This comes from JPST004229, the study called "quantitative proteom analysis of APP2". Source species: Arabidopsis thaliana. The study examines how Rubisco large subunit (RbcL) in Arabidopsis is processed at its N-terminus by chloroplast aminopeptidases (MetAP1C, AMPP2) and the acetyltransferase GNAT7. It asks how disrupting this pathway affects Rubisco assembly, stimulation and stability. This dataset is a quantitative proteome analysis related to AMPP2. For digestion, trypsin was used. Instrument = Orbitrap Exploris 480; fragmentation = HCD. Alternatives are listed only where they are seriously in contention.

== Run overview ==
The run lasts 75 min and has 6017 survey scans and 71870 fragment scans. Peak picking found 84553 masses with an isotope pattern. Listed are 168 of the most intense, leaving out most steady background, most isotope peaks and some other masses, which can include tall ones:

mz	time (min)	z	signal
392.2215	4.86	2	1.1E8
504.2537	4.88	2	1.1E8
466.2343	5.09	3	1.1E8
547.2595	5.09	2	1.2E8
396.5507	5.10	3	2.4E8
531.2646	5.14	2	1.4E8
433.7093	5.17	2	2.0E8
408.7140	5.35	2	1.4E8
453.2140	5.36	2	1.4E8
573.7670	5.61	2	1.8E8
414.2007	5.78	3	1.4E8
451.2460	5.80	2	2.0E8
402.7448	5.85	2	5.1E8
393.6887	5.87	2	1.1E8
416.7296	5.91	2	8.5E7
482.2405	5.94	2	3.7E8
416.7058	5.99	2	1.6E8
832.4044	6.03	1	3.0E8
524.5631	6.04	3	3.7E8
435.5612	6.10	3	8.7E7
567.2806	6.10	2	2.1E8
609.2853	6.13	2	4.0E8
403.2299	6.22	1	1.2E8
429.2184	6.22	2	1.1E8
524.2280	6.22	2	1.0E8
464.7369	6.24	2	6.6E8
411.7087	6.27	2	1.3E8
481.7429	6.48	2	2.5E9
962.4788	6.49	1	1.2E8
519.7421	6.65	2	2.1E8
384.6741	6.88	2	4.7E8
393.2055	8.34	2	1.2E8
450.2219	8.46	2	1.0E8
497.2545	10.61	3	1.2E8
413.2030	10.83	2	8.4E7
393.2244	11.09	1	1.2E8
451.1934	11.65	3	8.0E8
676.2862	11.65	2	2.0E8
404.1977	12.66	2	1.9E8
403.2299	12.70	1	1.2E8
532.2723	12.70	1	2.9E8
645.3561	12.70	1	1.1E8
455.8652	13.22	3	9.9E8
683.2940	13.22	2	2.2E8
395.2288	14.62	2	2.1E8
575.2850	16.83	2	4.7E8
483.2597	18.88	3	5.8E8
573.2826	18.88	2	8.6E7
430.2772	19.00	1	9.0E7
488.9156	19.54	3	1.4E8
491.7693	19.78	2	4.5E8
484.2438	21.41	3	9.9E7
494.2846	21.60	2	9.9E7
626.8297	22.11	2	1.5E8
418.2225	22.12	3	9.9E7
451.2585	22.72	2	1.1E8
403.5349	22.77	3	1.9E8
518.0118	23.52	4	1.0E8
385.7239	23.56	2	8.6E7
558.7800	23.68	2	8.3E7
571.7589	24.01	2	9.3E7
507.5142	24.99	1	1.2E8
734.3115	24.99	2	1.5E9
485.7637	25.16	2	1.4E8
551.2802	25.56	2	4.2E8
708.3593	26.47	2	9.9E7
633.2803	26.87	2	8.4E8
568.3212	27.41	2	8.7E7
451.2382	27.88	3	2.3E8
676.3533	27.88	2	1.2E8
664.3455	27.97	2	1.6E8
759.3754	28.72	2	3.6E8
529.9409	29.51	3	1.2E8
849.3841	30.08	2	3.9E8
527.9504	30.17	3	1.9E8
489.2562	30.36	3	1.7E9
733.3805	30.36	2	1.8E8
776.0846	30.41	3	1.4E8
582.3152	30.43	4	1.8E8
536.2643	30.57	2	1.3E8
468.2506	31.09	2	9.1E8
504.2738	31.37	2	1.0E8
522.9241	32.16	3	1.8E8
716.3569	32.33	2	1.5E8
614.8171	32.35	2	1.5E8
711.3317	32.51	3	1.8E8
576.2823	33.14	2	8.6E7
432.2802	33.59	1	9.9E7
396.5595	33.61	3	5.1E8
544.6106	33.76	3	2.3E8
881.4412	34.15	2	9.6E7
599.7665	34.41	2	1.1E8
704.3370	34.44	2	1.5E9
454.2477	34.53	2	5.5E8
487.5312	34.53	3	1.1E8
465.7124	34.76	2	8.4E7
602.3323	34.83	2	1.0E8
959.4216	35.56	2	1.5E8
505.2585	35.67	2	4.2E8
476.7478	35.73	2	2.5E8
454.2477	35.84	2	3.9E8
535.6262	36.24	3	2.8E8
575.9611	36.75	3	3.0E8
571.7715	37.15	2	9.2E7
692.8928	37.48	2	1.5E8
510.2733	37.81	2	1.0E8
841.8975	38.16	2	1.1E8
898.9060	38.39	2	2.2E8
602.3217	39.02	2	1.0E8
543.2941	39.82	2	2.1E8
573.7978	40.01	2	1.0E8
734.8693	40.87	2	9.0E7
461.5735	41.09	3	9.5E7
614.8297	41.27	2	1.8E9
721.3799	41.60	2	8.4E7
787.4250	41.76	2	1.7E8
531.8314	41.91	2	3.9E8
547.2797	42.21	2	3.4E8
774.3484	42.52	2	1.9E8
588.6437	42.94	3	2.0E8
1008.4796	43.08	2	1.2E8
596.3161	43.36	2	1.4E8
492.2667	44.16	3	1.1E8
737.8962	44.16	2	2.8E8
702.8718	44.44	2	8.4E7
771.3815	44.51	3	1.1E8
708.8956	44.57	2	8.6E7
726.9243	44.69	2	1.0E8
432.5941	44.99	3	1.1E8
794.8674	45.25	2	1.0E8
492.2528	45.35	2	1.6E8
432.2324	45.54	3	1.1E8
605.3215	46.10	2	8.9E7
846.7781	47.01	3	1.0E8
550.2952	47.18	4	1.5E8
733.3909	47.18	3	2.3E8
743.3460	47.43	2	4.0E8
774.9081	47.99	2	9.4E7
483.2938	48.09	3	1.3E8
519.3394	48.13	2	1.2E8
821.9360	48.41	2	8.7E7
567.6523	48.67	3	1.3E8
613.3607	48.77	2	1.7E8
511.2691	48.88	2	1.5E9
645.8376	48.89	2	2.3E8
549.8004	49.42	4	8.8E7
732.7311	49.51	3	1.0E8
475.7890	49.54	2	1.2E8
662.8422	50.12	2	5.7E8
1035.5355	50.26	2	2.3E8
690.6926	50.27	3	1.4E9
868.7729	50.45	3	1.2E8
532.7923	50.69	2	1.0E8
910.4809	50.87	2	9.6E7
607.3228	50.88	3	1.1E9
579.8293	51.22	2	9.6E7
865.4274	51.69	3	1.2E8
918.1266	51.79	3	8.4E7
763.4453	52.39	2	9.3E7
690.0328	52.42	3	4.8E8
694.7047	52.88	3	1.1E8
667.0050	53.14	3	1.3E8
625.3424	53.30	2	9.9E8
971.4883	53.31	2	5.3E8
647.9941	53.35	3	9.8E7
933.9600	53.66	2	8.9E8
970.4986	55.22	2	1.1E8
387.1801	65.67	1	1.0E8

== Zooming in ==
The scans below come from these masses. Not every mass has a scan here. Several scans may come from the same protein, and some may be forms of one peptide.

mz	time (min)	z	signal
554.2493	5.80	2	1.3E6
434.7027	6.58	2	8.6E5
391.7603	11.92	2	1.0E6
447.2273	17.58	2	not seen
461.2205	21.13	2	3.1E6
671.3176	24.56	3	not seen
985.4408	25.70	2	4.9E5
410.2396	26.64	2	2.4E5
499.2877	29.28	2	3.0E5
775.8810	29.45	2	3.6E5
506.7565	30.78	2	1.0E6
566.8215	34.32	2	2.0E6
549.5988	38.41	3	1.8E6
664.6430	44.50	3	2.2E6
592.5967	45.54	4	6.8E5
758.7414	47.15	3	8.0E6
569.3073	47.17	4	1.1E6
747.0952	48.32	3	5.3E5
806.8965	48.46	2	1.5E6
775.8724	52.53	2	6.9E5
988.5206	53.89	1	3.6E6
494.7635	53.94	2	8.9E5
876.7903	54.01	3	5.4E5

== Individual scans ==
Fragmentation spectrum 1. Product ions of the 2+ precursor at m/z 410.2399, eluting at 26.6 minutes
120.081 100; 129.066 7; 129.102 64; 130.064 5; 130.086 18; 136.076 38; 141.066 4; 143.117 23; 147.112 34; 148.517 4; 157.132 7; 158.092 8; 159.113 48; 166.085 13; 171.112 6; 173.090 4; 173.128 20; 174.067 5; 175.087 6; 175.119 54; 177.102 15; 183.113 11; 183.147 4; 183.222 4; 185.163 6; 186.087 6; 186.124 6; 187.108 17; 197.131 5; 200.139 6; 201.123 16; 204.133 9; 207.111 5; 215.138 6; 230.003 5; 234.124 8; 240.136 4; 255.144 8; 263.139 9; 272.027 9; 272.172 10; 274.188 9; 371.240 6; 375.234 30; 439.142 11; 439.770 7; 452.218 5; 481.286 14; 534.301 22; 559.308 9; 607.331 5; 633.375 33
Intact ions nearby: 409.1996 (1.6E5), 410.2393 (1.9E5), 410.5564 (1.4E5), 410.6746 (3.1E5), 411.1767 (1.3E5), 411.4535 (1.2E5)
Labelled peaks: 175.12 y(1) +R, 272.17 y(2) +P, 371.24 y(3) +V, 534.30 y(4) +Y, 633.38 y(5) +V, 187.11 b(2) +SV, 158.09 y(1)-NH3, 255.14 y(2)-NH3, 159.11 a(2), 136.08 Imm-Y
Potential peptides: {"SVVYVPR": 0.95}
From: Dihydrodipicolinate reductase-like protein CRR1, chloroplastic (DAPB3, Q9FJ82)

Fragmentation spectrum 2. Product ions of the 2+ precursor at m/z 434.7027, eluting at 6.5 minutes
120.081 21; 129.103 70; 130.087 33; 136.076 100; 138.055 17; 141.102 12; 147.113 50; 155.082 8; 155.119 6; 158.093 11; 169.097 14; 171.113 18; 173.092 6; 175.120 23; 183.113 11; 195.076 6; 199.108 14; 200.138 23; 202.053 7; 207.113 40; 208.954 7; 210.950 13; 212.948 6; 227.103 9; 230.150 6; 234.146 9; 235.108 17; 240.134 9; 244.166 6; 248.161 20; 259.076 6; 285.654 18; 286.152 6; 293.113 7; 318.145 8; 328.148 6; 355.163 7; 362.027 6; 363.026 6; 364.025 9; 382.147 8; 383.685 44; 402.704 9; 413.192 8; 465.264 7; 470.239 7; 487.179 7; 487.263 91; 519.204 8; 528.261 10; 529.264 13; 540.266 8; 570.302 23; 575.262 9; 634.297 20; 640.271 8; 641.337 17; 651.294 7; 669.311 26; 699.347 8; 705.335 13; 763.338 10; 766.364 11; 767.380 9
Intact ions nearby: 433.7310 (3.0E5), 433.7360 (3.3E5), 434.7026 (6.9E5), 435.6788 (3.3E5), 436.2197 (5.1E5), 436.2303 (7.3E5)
Labelled peaks: 175.12 y(1) +R, 487.26 y(4) +PNT, 634.30 y(5) +M[Oxidation], 705.34 y(6) +A, 235.11 b(2) +YA, 382.15 b(3) +M[Oxidation], 158.09 y(1)-NH3, 470.24 y(4)-NH3, 570.30 y(5)-CH4SO, 641.34 y(6)-CH4SO, 318.15 b(3)-CH4SO, 207.11 a(2), 402.70 prec-CH4SO^2, 136.08 Imm-Y
Potential peptides: {"YAM[Oxidation]PNTR": 0.95}
From: ATP-dependent Clp protease proteolytic subunit 6, chloroplastic (CLPP6, Q9SAA2)

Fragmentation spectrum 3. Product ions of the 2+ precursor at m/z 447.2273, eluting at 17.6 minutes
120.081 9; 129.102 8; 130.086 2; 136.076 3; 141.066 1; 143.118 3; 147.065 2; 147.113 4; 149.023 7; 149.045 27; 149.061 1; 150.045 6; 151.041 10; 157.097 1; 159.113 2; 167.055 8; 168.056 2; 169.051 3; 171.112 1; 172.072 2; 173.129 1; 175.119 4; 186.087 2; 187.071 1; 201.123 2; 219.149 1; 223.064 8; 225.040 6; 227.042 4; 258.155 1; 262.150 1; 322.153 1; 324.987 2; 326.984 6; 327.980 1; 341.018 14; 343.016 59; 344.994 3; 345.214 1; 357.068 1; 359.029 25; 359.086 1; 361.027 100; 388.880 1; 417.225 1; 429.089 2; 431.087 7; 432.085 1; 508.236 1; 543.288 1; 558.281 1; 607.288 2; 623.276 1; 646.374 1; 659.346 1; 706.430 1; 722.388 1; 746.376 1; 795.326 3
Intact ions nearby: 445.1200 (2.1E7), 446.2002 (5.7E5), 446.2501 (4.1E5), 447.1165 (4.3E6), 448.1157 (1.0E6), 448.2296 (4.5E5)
Labelled peaks: 175.12 y(1) +R, 417.23 y(4) +GQG, 659.35 y(6) +EI, 746.38 y(7) +S, 120.08 Imm-F
Potential peptides: {"FSEIGQGR": 0.90}
From: Aldo-keto reductase family 4 member C10 (AKR4C10, Q84TF0)

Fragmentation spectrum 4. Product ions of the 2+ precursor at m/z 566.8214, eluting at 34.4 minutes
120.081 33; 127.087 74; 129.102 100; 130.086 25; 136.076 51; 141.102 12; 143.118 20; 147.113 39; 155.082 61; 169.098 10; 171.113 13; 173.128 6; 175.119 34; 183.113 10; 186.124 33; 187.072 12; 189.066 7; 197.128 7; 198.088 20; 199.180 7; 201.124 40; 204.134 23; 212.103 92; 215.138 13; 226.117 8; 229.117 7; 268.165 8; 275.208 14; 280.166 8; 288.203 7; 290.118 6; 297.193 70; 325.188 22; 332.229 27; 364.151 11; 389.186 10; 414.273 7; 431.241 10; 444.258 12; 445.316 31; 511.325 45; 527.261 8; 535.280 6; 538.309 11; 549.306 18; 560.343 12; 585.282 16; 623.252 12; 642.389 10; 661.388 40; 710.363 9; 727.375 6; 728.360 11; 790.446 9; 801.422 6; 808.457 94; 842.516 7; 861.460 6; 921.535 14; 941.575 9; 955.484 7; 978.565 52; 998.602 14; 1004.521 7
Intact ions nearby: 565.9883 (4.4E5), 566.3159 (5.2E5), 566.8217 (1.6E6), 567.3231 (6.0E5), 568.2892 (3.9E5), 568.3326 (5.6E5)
Labelled peaks: 147.11 y(1) +K, 275.21 y(2) +K, 332.23 y(3) +G, 445.32 y(4) +I, 560.34 y(5) +D, 661.39 y(6) +T, 808.46 y(7) +F, 921.54 y(8) +L, 978.57 y(9) +G, 538.31 y(10)^2 +P, 155.08 b(2) +GP, 212.10 b(3) +G, 325.19 b(4) +L, 801.42 b(8), 129.10 y(1)-H2O, 130.09 y(1)-NH3, 790.45 y(7)-H2O, 127.09 a(2), 297.19 a(4), 143.12 int. GL-CO, 171.11 int. GL, 186.12 int. GK, 201.12 int. DI-CO, 229.12 int. DI, 268.17 int. PGL, 364.15 int. FTD, 120.08 Imm-F
Potential peptides: {"GPGLFTDIGKK": 0.99}
From: Mitochondrial outer membrane protein porin 2 (VDAC2, Q9FJX3)

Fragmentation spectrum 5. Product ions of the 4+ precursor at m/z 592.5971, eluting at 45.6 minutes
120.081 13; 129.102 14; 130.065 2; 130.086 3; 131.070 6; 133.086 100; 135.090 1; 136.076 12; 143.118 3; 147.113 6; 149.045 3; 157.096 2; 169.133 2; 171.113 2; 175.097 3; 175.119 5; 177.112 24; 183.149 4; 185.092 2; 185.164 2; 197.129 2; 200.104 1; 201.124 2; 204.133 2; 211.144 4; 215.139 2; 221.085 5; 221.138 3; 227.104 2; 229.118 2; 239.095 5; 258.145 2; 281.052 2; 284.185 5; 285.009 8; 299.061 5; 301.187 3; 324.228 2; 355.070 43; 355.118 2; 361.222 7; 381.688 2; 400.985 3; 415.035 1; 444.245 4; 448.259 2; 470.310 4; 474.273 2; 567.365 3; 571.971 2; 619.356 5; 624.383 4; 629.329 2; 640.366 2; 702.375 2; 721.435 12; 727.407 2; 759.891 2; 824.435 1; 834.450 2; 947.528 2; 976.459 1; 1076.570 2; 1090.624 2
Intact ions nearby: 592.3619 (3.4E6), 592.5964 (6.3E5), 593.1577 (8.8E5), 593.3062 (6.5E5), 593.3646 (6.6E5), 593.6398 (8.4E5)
Labelled peaks: 175.12 y(1) +R, 470.31 y(4) +PVV, 567.37 y(5) +P, 284.19 y(5)^2, 624.38 y(6) +G, 721.44 y(7) +P, 361.22 y(7)^2, 444.25 b(4), 640.37 b(6) +PV, 702.38 b(13)-NH3^2
Potential peptides: {"KSEVPVSPEEKPLLLPGPPVVR": 0.90}
From: At1g29530 (At1g29530, Q6NL08)

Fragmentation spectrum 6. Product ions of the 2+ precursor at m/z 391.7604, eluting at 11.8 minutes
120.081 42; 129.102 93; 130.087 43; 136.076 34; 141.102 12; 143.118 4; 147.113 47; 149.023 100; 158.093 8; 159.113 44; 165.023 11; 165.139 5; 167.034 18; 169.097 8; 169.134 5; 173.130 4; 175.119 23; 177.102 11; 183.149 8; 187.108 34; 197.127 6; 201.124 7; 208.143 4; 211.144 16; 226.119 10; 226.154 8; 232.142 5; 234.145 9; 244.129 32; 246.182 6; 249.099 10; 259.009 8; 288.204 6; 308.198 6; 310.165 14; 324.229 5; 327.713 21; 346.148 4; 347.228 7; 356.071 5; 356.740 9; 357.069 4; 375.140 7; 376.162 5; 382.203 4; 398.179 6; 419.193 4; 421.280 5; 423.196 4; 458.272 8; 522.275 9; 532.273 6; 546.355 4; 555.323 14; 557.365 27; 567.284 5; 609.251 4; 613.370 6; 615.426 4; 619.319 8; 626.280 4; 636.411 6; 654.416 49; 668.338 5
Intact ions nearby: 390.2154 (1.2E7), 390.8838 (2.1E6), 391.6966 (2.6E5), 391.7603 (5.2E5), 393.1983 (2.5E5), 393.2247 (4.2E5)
Labelled peaks: 147.11 y(1) +K, 234.15 y(2) +S, 347.23 y(3) +I, 557.37 y(5) +PL, 654.42 y(6) +P, 327.71 y(6)^2, 226.15 b(2) +KP, 636.41 b(6), 129.10 y(1)-H2O, 130.09 y(1)-NH3, 208.14 b(2)-H2O, 308.20 int. PPL, 324.23 int. PLI, 421.28 int. PPLI
Potential peptides: {"KPPLISK": 0.98}
From: AT5G64130 protein (MHJ24.11, A8MS32)

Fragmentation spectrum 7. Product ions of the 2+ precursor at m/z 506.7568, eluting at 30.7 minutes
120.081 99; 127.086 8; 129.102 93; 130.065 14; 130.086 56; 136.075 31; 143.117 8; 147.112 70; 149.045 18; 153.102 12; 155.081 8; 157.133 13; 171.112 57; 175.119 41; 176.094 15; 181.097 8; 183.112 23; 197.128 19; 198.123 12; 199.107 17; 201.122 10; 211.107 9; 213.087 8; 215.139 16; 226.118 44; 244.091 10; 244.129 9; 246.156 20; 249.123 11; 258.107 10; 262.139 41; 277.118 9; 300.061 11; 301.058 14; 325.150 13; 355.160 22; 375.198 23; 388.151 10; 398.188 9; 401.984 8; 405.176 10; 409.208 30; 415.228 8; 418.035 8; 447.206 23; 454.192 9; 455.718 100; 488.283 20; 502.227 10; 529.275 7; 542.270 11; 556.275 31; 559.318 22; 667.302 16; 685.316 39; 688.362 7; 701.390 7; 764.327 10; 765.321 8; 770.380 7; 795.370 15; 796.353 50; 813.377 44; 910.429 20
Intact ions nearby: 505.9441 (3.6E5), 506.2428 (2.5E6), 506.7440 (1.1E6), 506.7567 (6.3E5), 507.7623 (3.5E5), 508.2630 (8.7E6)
Labelled peaks: 175.12 y(1) +R, 246.16 y(2) +A, 375.20 y(3) +E, 488.28 y(4) +I, 559.32 y(5) +A, 688.36 y(6) +E, 211.11 b(2) +[Gln->pyro-Glu]-QV, 325.15 b(3) +N, 454.19 b(4) +E, 183.11 a(2)
Potential peptides: {"[Gln->pyro-Glu]-QVNEAIEAR": 0.90}
From: ATP-dependent Clp protease proteolytic subunit 6, chloroplastic (CLPP6, Q9SAA2)

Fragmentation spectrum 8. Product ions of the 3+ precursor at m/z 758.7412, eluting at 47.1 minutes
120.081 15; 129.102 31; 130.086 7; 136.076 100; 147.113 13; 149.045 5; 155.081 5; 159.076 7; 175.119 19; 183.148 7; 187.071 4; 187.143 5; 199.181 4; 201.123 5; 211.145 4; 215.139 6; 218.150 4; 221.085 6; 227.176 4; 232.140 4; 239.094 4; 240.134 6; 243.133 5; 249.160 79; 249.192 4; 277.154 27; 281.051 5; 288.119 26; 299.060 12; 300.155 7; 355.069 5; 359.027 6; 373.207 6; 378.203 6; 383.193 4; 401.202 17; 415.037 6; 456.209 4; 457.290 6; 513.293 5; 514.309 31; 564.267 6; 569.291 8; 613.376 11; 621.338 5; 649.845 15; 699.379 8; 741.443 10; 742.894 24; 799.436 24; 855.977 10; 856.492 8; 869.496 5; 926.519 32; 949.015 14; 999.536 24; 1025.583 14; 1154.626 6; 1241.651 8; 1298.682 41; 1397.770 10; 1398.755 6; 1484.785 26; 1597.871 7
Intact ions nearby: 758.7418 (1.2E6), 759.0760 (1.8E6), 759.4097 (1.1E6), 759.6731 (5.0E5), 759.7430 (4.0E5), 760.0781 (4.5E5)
Labelled peaks: 175.12 y(1) +R, 457.29 y(4) +PGK, 514.31 y(5) +G, 613.38 y(6) +V, 741.44 y(7) +Q, 869.50 y(8) +Q, 926.52 y(9) +G, 1025.58 y(10) +V, 513.29 y(10)^2, 1154.63 y(11) +E, 1241.65 y(12) +S, 621.34 y(12)^2, 1298.68 y(13) +G, 649.85 y(13)^2, 699.38 y(14)^2 +V, 1484.79 y(15) +S, 742.89 y(15)^2, 1597.87 y(16) +I, 799.44 y(16)^2, 855.98 y(17)^2 +I, 949.02 y(19)^2 +GE, 999.54 y(20)^2 +T, 277.15 b(2) +YL, 378.20 b(3) +T, 564.27 b(5) +GE, 249.16 a(2), 155.08 int. GP, 159.08 int. TG, 187.07 int. GE, 187.14 int. LT-CO, 199.18 int. II-CO, 201.12 int. IS, 215.14 int. LT, 227.18 int. II, 243.13 int. EI, 288.12 int. TGE, 300.16 int. GEI, 401.20 int. LTGE, 136.08 Imm-Y
Potential peptides: {"YLTGEIISVGSEVGQQVGPGKR": 0.99}
From: 10 kDa chaperonin 2, chloroplastic (CPN10-2, O80504)

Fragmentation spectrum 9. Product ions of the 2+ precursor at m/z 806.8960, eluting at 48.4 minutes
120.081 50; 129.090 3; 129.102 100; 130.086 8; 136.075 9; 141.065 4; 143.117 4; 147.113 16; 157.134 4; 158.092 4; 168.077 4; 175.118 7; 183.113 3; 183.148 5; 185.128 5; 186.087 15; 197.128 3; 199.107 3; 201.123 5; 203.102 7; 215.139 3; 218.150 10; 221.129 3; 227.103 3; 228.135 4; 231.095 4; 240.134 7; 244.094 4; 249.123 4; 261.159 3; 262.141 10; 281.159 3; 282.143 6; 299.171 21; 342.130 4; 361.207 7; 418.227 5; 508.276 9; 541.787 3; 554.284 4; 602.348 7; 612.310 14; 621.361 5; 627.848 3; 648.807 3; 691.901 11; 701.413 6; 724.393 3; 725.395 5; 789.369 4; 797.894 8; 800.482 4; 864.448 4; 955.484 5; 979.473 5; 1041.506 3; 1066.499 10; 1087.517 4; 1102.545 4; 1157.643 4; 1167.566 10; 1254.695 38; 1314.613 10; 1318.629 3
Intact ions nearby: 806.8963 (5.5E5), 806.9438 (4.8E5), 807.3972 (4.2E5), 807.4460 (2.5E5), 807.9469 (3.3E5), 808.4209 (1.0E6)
Labelled peaks: 147.11 y(1) +K, 262.14 y(2) +D, 361.21 y(3) +V, 508.28 y(4) +F, 621.36 y(5) +L, 864.45 y(7) +QD, 979.47 y(8) +D, 1066.50 y(9) +S, 1167.57 y(10) +T, 1314.61 y(11) +F, 186.09 b(2) +QG, 299.17 b(3) +L, 129.10 y(1)-H2O, 130.09 y(1)-NH3, 648.81 y(11)-H2O^2, 168.08 b(2)-H2O, 281.16 b(3)-H2O, 282.14 b(3)-NH3, 1087.52 b(10)-H2O, 158.09 a(2), 797.89 prec-H2O^2, 120.08 Imm-F
Potential peptides: {"QGLFTSDQDLFVDK": 0.99}
From: Peroxidase 12 (PER12, Q96520)

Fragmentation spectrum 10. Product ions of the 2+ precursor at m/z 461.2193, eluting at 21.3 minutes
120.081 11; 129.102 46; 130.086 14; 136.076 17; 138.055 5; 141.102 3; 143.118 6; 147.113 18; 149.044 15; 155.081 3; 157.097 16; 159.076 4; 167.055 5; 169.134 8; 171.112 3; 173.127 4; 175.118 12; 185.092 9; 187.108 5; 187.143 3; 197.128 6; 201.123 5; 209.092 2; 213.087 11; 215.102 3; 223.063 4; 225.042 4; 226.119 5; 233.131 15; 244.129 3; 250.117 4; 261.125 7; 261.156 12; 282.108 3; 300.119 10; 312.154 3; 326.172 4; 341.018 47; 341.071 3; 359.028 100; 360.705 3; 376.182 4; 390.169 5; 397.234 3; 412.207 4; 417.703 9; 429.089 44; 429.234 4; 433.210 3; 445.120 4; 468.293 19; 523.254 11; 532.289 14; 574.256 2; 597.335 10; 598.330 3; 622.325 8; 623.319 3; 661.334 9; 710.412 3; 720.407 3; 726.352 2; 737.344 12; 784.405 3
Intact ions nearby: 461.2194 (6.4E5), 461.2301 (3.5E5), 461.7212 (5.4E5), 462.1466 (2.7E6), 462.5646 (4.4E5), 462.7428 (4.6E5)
Labelled peaks: 147.11 y(1) +K, 261.16 y(2) +N, 376.18 y(3) +D, 523.25 y(4) +F, 622.33 y(5) +V, 737.34 y(6) +D, 417.70 y(7)^2 +P, 185.09 b(2) +SP, 300.12 b(3) +D, 129.10 y(1)-H2O, 130.09 y(1)-NH3, 244.13 y(2)-NH3, 282.11 b(3)-H2O, 157.10 a(2), 312.15 int. PDV, 120.08 Imm-F
Potential peptides: {"SPDVFDNK": 0.99}
From: Peroxidase 12 (PER12, Q96520)

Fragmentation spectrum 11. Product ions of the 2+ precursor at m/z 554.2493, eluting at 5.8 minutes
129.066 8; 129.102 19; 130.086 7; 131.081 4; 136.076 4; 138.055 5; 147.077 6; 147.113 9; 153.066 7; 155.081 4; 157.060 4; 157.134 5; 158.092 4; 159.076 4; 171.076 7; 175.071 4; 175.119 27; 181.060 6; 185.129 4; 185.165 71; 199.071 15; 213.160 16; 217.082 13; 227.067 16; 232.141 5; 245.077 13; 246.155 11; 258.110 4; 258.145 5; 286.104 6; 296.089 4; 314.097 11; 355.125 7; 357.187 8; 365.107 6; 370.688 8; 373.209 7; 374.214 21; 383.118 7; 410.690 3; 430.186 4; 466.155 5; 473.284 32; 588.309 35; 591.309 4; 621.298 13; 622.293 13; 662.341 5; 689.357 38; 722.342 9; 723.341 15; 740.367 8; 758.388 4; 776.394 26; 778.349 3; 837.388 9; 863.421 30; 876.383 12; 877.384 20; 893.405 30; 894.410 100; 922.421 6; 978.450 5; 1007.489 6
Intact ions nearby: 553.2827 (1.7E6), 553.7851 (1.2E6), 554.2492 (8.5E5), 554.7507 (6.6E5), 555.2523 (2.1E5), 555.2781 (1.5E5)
Labelled peaks: 175.12 y(1) +R, 246.16 y(2) +A, 374.21 y(3) +Q, 473.28 y(4) +V, 588.31 y(5) +D, 689.36 y(6) +T, 776.39 y(7) +S, 863.42 y(8) +S, 978.45 y(9) +D, 245.08 b(2) +ED, 158.09 y(1)-NH3, 357.19 y(3)-NH3, 227.07 b(2)-H2O, 314.10 b(3)-H2O, 217.08 a(2)
Potential peptides: {"EDSSTDVQAR": 0.99}
From: Dihydrodipicolinate reductase-like protein CRR1, chloroplastic (DAPB3, Q9FJ82)

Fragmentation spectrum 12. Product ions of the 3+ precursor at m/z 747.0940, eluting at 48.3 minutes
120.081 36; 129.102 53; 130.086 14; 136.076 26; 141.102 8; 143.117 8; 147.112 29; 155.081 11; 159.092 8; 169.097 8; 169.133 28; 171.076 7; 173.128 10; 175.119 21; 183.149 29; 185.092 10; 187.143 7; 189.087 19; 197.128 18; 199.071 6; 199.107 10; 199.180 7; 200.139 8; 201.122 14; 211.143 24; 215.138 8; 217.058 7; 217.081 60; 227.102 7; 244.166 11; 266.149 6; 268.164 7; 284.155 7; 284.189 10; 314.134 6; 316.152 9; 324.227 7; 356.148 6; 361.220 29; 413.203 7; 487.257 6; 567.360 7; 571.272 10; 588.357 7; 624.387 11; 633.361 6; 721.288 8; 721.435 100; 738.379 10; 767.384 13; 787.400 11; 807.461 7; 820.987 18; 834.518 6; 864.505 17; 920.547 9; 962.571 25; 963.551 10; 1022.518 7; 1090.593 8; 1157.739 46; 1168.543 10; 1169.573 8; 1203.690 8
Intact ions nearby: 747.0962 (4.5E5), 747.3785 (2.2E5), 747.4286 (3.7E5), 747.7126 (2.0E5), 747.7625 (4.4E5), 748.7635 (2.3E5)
Relative to scan 5, the neutral mass is about 128.10 Da lighter. The peaks in common include that scan's y(1), y(5), y(6), y(7) and y(7)^2. Shifted by that mass: that scan's b(4) to 316.15 (b(3) here).
Labelled peaks: 175.12 y(1) +R, 567.36 y(5), 624.39 y(6) +G, 721.44 y(7) +P, 361.22 y(7)^2, 834.52 y(8) +L, 1157.74 y(11) +PLL, 820.99 y(15)^2, 864.51 y(16)^2 +S, 962.57 y(18)^2 +PV, 217.08 b(2) +SE, 316.15 b(3) +V, 413.20 b(4) +P, 199.07 b(2)-H2O, 189.09 a(2), 155.08 int. PG, 169.13 int. VP-CO, 183.15 int. PL-CO, 185.09 int. SP, 197.13 int. VP, 199.11 int. PE-CO, 211.14 int. PL, 227.10 int. PE, 268.16 int. LPG, 314.13 int. SPE, 324.23 int. PLL
Potential peptides: {"SEVPVSPEEKPLLLPGPPVVR": 0.99}
From: At1g29530 (At1g29530, Q6NL08)

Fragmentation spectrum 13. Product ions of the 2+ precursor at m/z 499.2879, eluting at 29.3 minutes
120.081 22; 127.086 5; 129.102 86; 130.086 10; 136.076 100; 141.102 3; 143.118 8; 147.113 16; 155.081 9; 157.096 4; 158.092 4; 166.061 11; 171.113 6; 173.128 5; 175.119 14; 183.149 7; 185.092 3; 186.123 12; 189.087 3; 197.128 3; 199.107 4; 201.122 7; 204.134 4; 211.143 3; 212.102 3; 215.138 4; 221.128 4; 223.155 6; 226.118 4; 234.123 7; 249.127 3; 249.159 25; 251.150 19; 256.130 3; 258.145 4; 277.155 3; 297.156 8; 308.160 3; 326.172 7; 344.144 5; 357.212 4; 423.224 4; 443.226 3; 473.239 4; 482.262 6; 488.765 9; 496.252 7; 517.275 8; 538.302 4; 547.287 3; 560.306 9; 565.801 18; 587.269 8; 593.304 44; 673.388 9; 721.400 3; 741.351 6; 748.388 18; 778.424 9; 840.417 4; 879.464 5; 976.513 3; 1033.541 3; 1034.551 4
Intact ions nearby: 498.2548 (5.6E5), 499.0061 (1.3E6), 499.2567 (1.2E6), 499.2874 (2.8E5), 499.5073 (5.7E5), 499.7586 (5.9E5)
Labelled peaks: 147.11 y(1) +K, 560.31 y(6), 673.39 y(7) +L, 212.10 b(2) +NP, 129.10 y(1)-H2O, 130.09 y(1)-NH3, 258.15 y(2)-H2O, 308.16 b(3)-NH3
Potential peptides: {"NPILGGVAEK": 0.90}
From: Aldo-keto reductase family 4 member C10 (AKR4C10, Q84TF0)
Probable co-eluting peptide: YIDDLKDPGPTGKPYSAR, charge 4, m/z 499.01; its peaks: 175.12 y(1), 277.16 b(2), 496.25 y(4), 593.30 y(5), 721.40 y(6), 748.39 b(6), 778.42 y(7), 879.46 y(8), 1033.54 y(10)

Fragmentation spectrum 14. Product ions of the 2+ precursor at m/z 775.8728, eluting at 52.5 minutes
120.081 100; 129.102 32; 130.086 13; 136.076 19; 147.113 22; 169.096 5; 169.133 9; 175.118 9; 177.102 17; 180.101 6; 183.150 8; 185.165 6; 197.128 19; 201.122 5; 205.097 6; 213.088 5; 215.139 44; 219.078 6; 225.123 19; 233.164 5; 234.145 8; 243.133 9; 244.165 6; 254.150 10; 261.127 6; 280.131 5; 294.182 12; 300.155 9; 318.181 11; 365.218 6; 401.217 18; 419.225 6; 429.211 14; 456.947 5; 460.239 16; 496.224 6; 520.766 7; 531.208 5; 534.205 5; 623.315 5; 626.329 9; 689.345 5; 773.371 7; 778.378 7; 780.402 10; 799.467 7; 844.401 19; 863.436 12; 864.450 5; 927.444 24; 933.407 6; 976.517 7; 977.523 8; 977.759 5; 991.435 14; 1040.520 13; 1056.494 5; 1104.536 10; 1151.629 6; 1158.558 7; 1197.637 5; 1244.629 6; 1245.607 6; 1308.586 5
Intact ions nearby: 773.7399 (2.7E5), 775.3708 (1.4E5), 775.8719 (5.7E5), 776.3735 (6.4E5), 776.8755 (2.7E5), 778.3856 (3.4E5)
Labelled peaks: 147.11 y(1) +K, 294.18 y(2) +F, 365.22 y(3) +A, 626.33 y(5) +NF, 773.37 y(6) +M[Oxidation], 844.40 y(7) +A, 991.44 y(8) +M[Oxidation], 496.22 y(8)^2, 243.13 b(2) +EL, 300.16 b(3) +G, 778.38 b(7), 129.10 y(1)-H2O, 130.09 y(1)-NH3, 780.40 y(7)-CH4SO, 927.44 y(8)-CH4SO, 1040.52 y(9)-CH4SO, 225.12 b(2)-H2O, 429.21 b(4)-H2O, 215.14 a(2), 177.10 int. GF-CO, 205.10 int. GF, 219.08 int. M[Oxidation]A, 261.13 int. LM[Oxidation], 318.18 int. LGF, 120.08 Imm-F
Potential peptides: {"ELGFLM[Oxidation]AM[Oxidation]NFAFK": 0.99}
From: Dirigent protein 20 (DIR20, Q9C891) (or a close relative)

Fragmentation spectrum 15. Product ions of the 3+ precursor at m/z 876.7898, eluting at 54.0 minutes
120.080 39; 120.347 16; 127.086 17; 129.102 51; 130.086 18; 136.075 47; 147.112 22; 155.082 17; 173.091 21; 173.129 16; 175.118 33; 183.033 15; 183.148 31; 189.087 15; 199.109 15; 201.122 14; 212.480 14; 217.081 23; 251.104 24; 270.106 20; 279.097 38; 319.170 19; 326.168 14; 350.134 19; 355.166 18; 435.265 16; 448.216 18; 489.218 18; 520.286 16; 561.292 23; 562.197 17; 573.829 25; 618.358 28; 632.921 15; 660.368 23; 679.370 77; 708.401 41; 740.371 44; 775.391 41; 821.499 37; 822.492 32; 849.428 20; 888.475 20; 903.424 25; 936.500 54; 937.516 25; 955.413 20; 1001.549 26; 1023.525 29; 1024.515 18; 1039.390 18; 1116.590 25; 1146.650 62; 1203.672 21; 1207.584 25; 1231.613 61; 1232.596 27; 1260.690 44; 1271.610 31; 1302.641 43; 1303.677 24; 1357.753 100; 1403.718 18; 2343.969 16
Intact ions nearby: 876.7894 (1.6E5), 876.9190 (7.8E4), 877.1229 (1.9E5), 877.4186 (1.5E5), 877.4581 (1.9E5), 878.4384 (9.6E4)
Labelled peaks: 175.12 y(1) +R, 435.27 y(3) +LF, 708.40 y(6) +SSV, 821.50 y(7) +L, 936.50 y(8) +D, 1146.65 y(10) +PL, 573.83 y(10)^2, 1203.67 y(11) +G, 1260.69 y(12) +G, 1357.75 y(13) +P, 679.37 y(13)^2, 1116.59 y(21)^2, 199.11 b(4)^2, 740.37 b(7) +PVM[Oxidation], 1023.53 b(10) +PSV, 1271.61 b(12) +M[Oxidation]T, 326.17 int. PLD, 120.08 Imm-F
Potential peptides: {"KGNPPVM[Oxidation]PSVM[Oxidation]TPGGPLDLSSVLFR": 0.99}
From: ATP-dependent Clp protease proteolytic subunit 6, chloroplastic (CLPP6, Q9SAA2)
Probable co-eluting peptide: YDATADDLIDVIEGSR, charge 2, m/z 876.92; its peaks: 279.10 b(2), 319.17 y(3), 350.13 b(3), 448.22 y(4), 660.37 y(6), 775.39 y(7), 888.48 y(8), 1231.61 y(11), 1302.64 y(12)

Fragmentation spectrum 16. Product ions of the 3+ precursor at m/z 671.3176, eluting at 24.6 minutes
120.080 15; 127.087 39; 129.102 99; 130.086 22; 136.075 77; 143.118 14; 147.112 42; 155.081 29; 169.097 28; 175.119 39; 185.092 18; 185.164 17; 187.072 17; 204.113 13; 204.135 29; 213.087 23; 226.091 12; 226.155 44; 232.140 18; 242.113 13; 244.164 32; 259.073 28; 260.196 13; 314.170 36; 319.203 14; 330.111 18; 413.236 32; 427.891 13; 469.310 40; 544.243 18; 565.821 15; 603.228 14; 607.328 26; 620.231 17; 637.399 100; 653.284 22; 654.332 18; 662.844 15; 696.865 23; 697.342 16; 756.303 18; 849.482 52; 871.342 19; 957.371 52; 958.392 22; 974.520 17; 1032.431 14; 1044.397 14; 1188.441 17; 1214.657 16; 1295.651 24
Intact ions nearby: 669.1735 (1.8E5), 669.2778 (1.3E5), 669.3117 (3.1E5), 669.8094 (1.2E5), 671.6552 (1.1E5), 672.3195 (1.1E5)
Labelled peaks: 147.11 y(1) +K, 244.16 y(2) +P, 469.31 y(4) +PK, 637.40 y(6) +PA, 319.20 y(6)^2, 849.48 y(8) +PD, 1295.65 y(12), 696.87 y(13)^2 +P, 620.23 b(6), 129.10 y(1)-H2O, 130.09 y(1)-NH3, 226.16 y(2)-H2O, 213.09 b(2)-CH4SO, 259.07 b(2)-H2O, 330.11 b(3)-H2O, 653.28 b(7)-CH4SO, 136.08 Imm-Y
Potential peptides: {"EM[Oxidation]ASQGPPGYEPDPAPKPK": 0.90}
From: Partner of Y14 and mago (PYM, Q9LPZ4)

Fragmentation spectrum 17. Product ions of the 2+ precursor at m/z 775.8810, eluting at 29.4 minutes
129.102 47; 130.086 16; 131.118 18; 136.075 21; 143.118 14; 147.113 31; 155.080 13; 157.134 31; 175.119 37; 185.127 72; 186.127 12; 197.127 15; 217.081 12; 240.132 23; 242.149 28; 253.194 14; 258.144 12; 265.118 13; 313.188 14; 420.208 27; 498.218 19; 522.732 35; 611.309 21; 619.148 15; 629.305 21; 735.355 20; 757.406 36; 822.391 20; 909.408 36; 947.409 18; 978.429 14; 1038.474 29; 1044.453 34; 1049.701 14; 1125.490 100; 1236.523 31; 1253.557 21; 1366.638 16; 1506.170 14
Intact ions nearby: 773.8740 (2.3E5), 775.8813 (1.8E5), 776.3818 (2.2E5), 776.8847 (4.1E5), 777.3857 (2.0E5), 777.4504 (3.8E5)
Labelled peaks: 147.11 y(1) +K, 420.21 y(4) +DSA, 735.36 y(7) +SLD, 822.39 y(8) +S, 909.41 y(9) +S, 1038.47 y(10) +E, 1125.49 y(11) +S, 1253.56 y(12) +Q, 1366.64 y(13) +I, 185.13 b(2) +IA, 129.10 y(1)-H2O, 130.09 y(1)-NH3, 1236.52 y(12)-NH3, 157.13 a(2), 217.08 int. SE, 242.15 int. IQ, 313.19 int. AIQ
Potential peptides: {"IAIQSESSSLDDSAK": 0.99}
From: Inositol phosphorylceramide glucuronosyltransferase 1 (IPUT1, Q8GWB7)

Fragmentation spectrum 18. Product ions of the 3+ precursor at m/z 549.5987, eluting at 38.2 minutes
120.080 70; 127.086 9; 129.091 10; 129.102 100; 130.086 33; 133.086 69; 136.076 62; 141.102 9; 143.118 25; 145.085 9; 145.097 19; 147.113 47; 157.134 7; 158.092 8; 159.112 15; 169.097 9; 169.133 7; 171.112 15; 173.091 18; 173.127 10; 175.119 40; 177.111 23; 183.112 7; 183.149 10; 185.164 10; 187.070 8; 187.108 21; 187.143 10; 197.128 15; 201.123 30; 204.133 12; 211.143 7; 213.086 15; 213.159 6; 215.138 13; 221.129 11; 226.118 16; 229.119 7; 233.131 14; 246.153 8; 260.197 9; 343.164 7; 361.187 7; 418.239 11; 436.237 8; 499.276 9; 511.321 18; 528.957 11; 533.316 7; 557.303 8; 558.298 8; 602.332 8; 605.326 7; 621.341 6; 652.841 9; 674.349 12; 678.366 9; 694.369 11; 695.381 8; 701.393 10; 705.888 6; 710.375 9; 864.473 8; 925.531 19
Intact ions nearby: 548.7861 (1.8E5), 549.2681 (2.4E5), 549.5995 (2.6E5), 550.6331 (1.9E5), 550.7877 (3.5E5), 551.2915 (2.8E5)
Labelled peaks: -
Potential peptides: no confident match

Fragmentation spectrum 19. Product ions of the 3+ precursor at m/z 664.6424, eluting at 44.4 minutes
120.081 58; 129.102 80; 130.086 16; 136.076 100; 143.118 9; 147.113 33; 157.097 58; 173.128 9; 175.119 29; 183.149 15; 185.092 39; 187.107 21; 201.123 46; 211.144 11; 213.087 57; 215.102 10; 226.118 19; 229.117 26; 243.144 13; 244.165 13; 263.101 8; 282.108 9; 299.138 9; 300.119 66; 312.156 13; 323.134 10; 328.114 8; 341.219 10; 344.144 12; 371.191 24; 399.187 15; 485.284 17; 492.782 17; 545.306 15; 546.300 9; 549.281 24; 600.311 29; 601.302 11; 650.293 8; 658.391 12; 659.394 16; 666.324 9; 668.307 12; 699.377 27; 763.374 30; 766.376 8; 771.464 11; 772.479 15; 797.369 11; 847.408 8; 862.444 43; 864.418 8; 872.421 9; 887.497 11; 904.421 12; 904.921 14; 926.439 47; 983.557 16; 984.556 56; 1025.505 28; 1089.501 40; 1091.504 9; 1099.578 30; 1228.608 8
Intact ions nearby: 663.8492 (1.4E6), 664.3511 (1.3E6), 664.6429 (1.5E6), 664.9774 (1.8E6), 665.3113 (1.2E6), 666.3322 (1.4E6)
Labelled peaks: 175.12 y(1) +R, 549.28 y(4) +LM[Oxidation]N, 763.37 y(6) +VD, 926.44 y(7) +Y, 1089.50 y(8) +Y, 666.32 y(10)^2 +NK, 797.37 y(12)^2 +FD, 904.42 y(14)^2 +DV, 185.09 b(2) +SP, 300.12 b(3) +D, 399.19 b(4) +V, 485.28 y(4)-CH4SO, 600.31 y(5)-CH4SO, 699.38 y(6)-CH4SO, 862.44 y(7)-CH4SO, 1025.51 y(8)-CH4SO, 872.42 y(14)-CH4SO^2, 282.11 b(3)-H2O, 157.10 a(2), 371.19 a(4), 312.16 int. PDV, 120.08 Imm-F, 136.08 Imm-Y, 904.92 y(14)^2 13C
Potential peptides: {"SPDVFDNKYYVDLM[Oxidation]NR": 0.99}
From: Peroxidase 12 (PER12, Q96520)
Probable co-eluting peptide: VEDPDLLEQIR, charge 2, m/z 663.85; its peaks: 229.12 b(2), 344.14 b(3), 545.31 y(4), 658.39 y(5), 983.56 y(8)

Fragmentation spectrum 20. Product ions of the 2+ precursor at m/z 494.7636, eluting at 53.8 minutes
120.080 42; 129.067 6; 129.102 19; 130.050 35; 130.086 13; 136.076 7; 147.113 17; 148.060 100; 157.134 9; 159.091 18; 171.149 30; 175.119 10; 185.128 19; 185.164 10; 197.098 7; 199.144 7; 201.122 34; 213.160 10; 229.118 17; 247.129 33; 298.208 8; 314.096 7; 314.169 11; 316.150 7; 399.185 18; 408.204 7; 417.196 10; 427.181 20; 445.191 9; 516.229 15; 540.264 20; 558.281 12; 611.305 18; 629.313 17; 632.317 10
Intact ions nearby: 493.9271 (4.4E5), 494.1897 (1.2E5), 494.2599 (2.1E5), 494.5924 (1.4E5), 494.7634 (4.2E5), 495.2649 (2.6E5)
Labelled peaks: 148.06 y(1) +E, 247.13 y(2) +V, 445.19 b(4), 558.28 b(5) +L, 629.31 b(6) +A, 130.05 y(1)-H2O, 229.12 y(2)-H2O, 314.10 b(3)-H2O, 427.18 b(4)-H2O, 540.26 b(5)-H2O, 611.31 b(6)-H2O, 417.20 a(4), 157.13 int. LA-CO, 185.13 int. LA, 185.16 int. LV-CO, 213.16 int. LV, 316.15 int. SDL
Potential peptides: {"ESDLLALVE": 0.99}
From: 10 kDa chaperonin 2, chloroplastic (CPN10-2, O80504)

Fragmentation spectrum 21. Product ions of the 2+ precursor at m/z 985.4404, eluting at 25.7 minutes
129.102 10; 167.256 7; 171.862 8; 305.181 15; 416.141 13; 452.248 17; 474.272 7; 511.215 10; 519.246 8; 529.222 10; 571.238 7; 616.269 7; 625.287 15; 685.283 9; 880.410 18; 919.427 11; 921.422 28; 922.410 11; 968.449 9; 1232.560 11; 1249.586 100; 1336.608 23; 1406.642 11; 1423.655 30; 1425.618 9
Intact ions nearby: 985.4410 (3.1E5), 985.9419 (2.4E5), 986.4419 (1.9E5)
Labelled peaks: 305.18 y(3) +GTK, 452.25 y(4) +F, 880.41 y(8), 1249.59 y(12), 625.29 y(12)^2, 1336.61 y(13) +S, 1423.66 y(14) +S, 129.10 y(1)-H2O, 1232.56 y(12)-NH3, 416.14 b(5)-H2O, 529.22 b(6)-H2O
Potential peptides: {"GSDSSLSSPGSQGNQEFGTK": 0.90}
From: At1g29530 (At1g29530, Q6NL08)

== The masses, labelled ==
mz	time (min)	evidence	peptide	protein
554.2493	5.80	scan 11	EDSSTDVQAR	DAPB3
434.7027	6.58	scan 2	YAM[Oxidation]PNTR	CLPP6
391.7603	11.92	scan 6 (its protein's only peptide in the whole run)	KPPLISK	MHJ24.11 (rests on one peptide)
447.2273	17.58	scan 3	FSEIGQGR	AKR4C10
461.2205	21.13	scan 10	SPDVFDNK	PER12
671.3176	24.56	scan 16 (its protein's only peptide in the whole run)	EM[Oxidation]ASQGPPGYEPDPAPKPK	PYM (rests on one peptide)
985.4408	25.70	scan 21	GSDSSLSSPGSQGNQEFGTK	At1g29530 (Q6NL08)
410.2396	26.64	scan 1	SVVYVPR	DAPB3
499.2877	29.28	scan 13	NPILGGVAEK	AKR4C10
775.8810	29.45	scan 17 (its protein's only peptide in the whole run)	IAIQSESSSLDDSAK	IPUT1 (rests on one peptide)
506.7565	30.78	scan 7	[Gln->pyro-Glu]-QVNEAIEAR	CLPP6
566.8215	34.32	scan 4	GPGLFTDIGKK	VDAC2
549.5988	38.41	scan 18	not assigned	-
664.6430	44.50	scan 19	SPDVFDNKYYVDLM[Oxidation]NR	PER12
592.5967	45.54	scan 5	KSEVPVSPEEKPLLLPGPPVVR	At1g29530 (Q6NL08)
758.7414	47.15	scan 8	YLTGEIISVGSEVGQQVGPGKR	CPN10-2
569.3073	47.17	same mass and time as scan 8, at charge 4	YLTGEIISVGSEVGQQVGPGKR	CPN10-2
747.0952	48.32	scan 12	SEVPVSPEEKPLLLPGPPVVR	At1g29530 (Q6NL08)
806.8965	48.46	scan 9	QGLFTSDQDLFVDK	PER12
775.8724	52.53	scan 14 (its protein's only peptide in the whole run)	ELGFLM[Oxidation]AM[Oxidation]NFAFK	DIR20 (or a close relative) (rests on one peptide)
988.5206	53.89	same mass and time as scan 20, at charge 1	ESDLLALVE	CPN10-2
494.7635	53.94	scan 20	ESDLLALVE	CPN10-2
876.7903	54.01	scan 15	KGNPPVM[Oxidation]PSVM[Oxidation]TPGGPLDLSSVLFR	CLPP6

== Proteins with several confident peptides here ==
- Scans 1 and 11: 2 peptides of Dihydrodipicolinate reductase-like protein CRR1, chloroplastic (DAPB3, Q9FJ82). These scans cover residues 131-137 and 218-227 of its 298 residues.
- Scans 2, 7 and 15: 3 peptides of ATP-dependent Clp protease proteolytic subunit 6, chloroplastic (CLPP6, Q9SAA2). These scans cover residues 79-103, 190-196 and 216-224 of its 271 residues.
- Scans 3 and 13: 2 peptides of Aldo-keto reductase family 4 member C10 (AKR4C10, Q84TF0). These scans cover residues 224-233 and 282-289 of its 314 residues.
- Scans 5, 12 and 21: 3 peptides of At1g29530 (At1g29530, Q6NL08). These scans cover residues 37-56 and 196-217 of its 236 residues.
- Scans 8 and 20: 2 peptides of 10 kDa chaperonin 2, chloroplastic (CPN10-2, O80504). These scans cover residues 86-107 and 131-139 of its 139 residues.
- Scans 9, 10 and 19: 3 peptides of Peroxidase 12 (PER12, Q96520). These scans cover residues 262-291 of its 358 residues.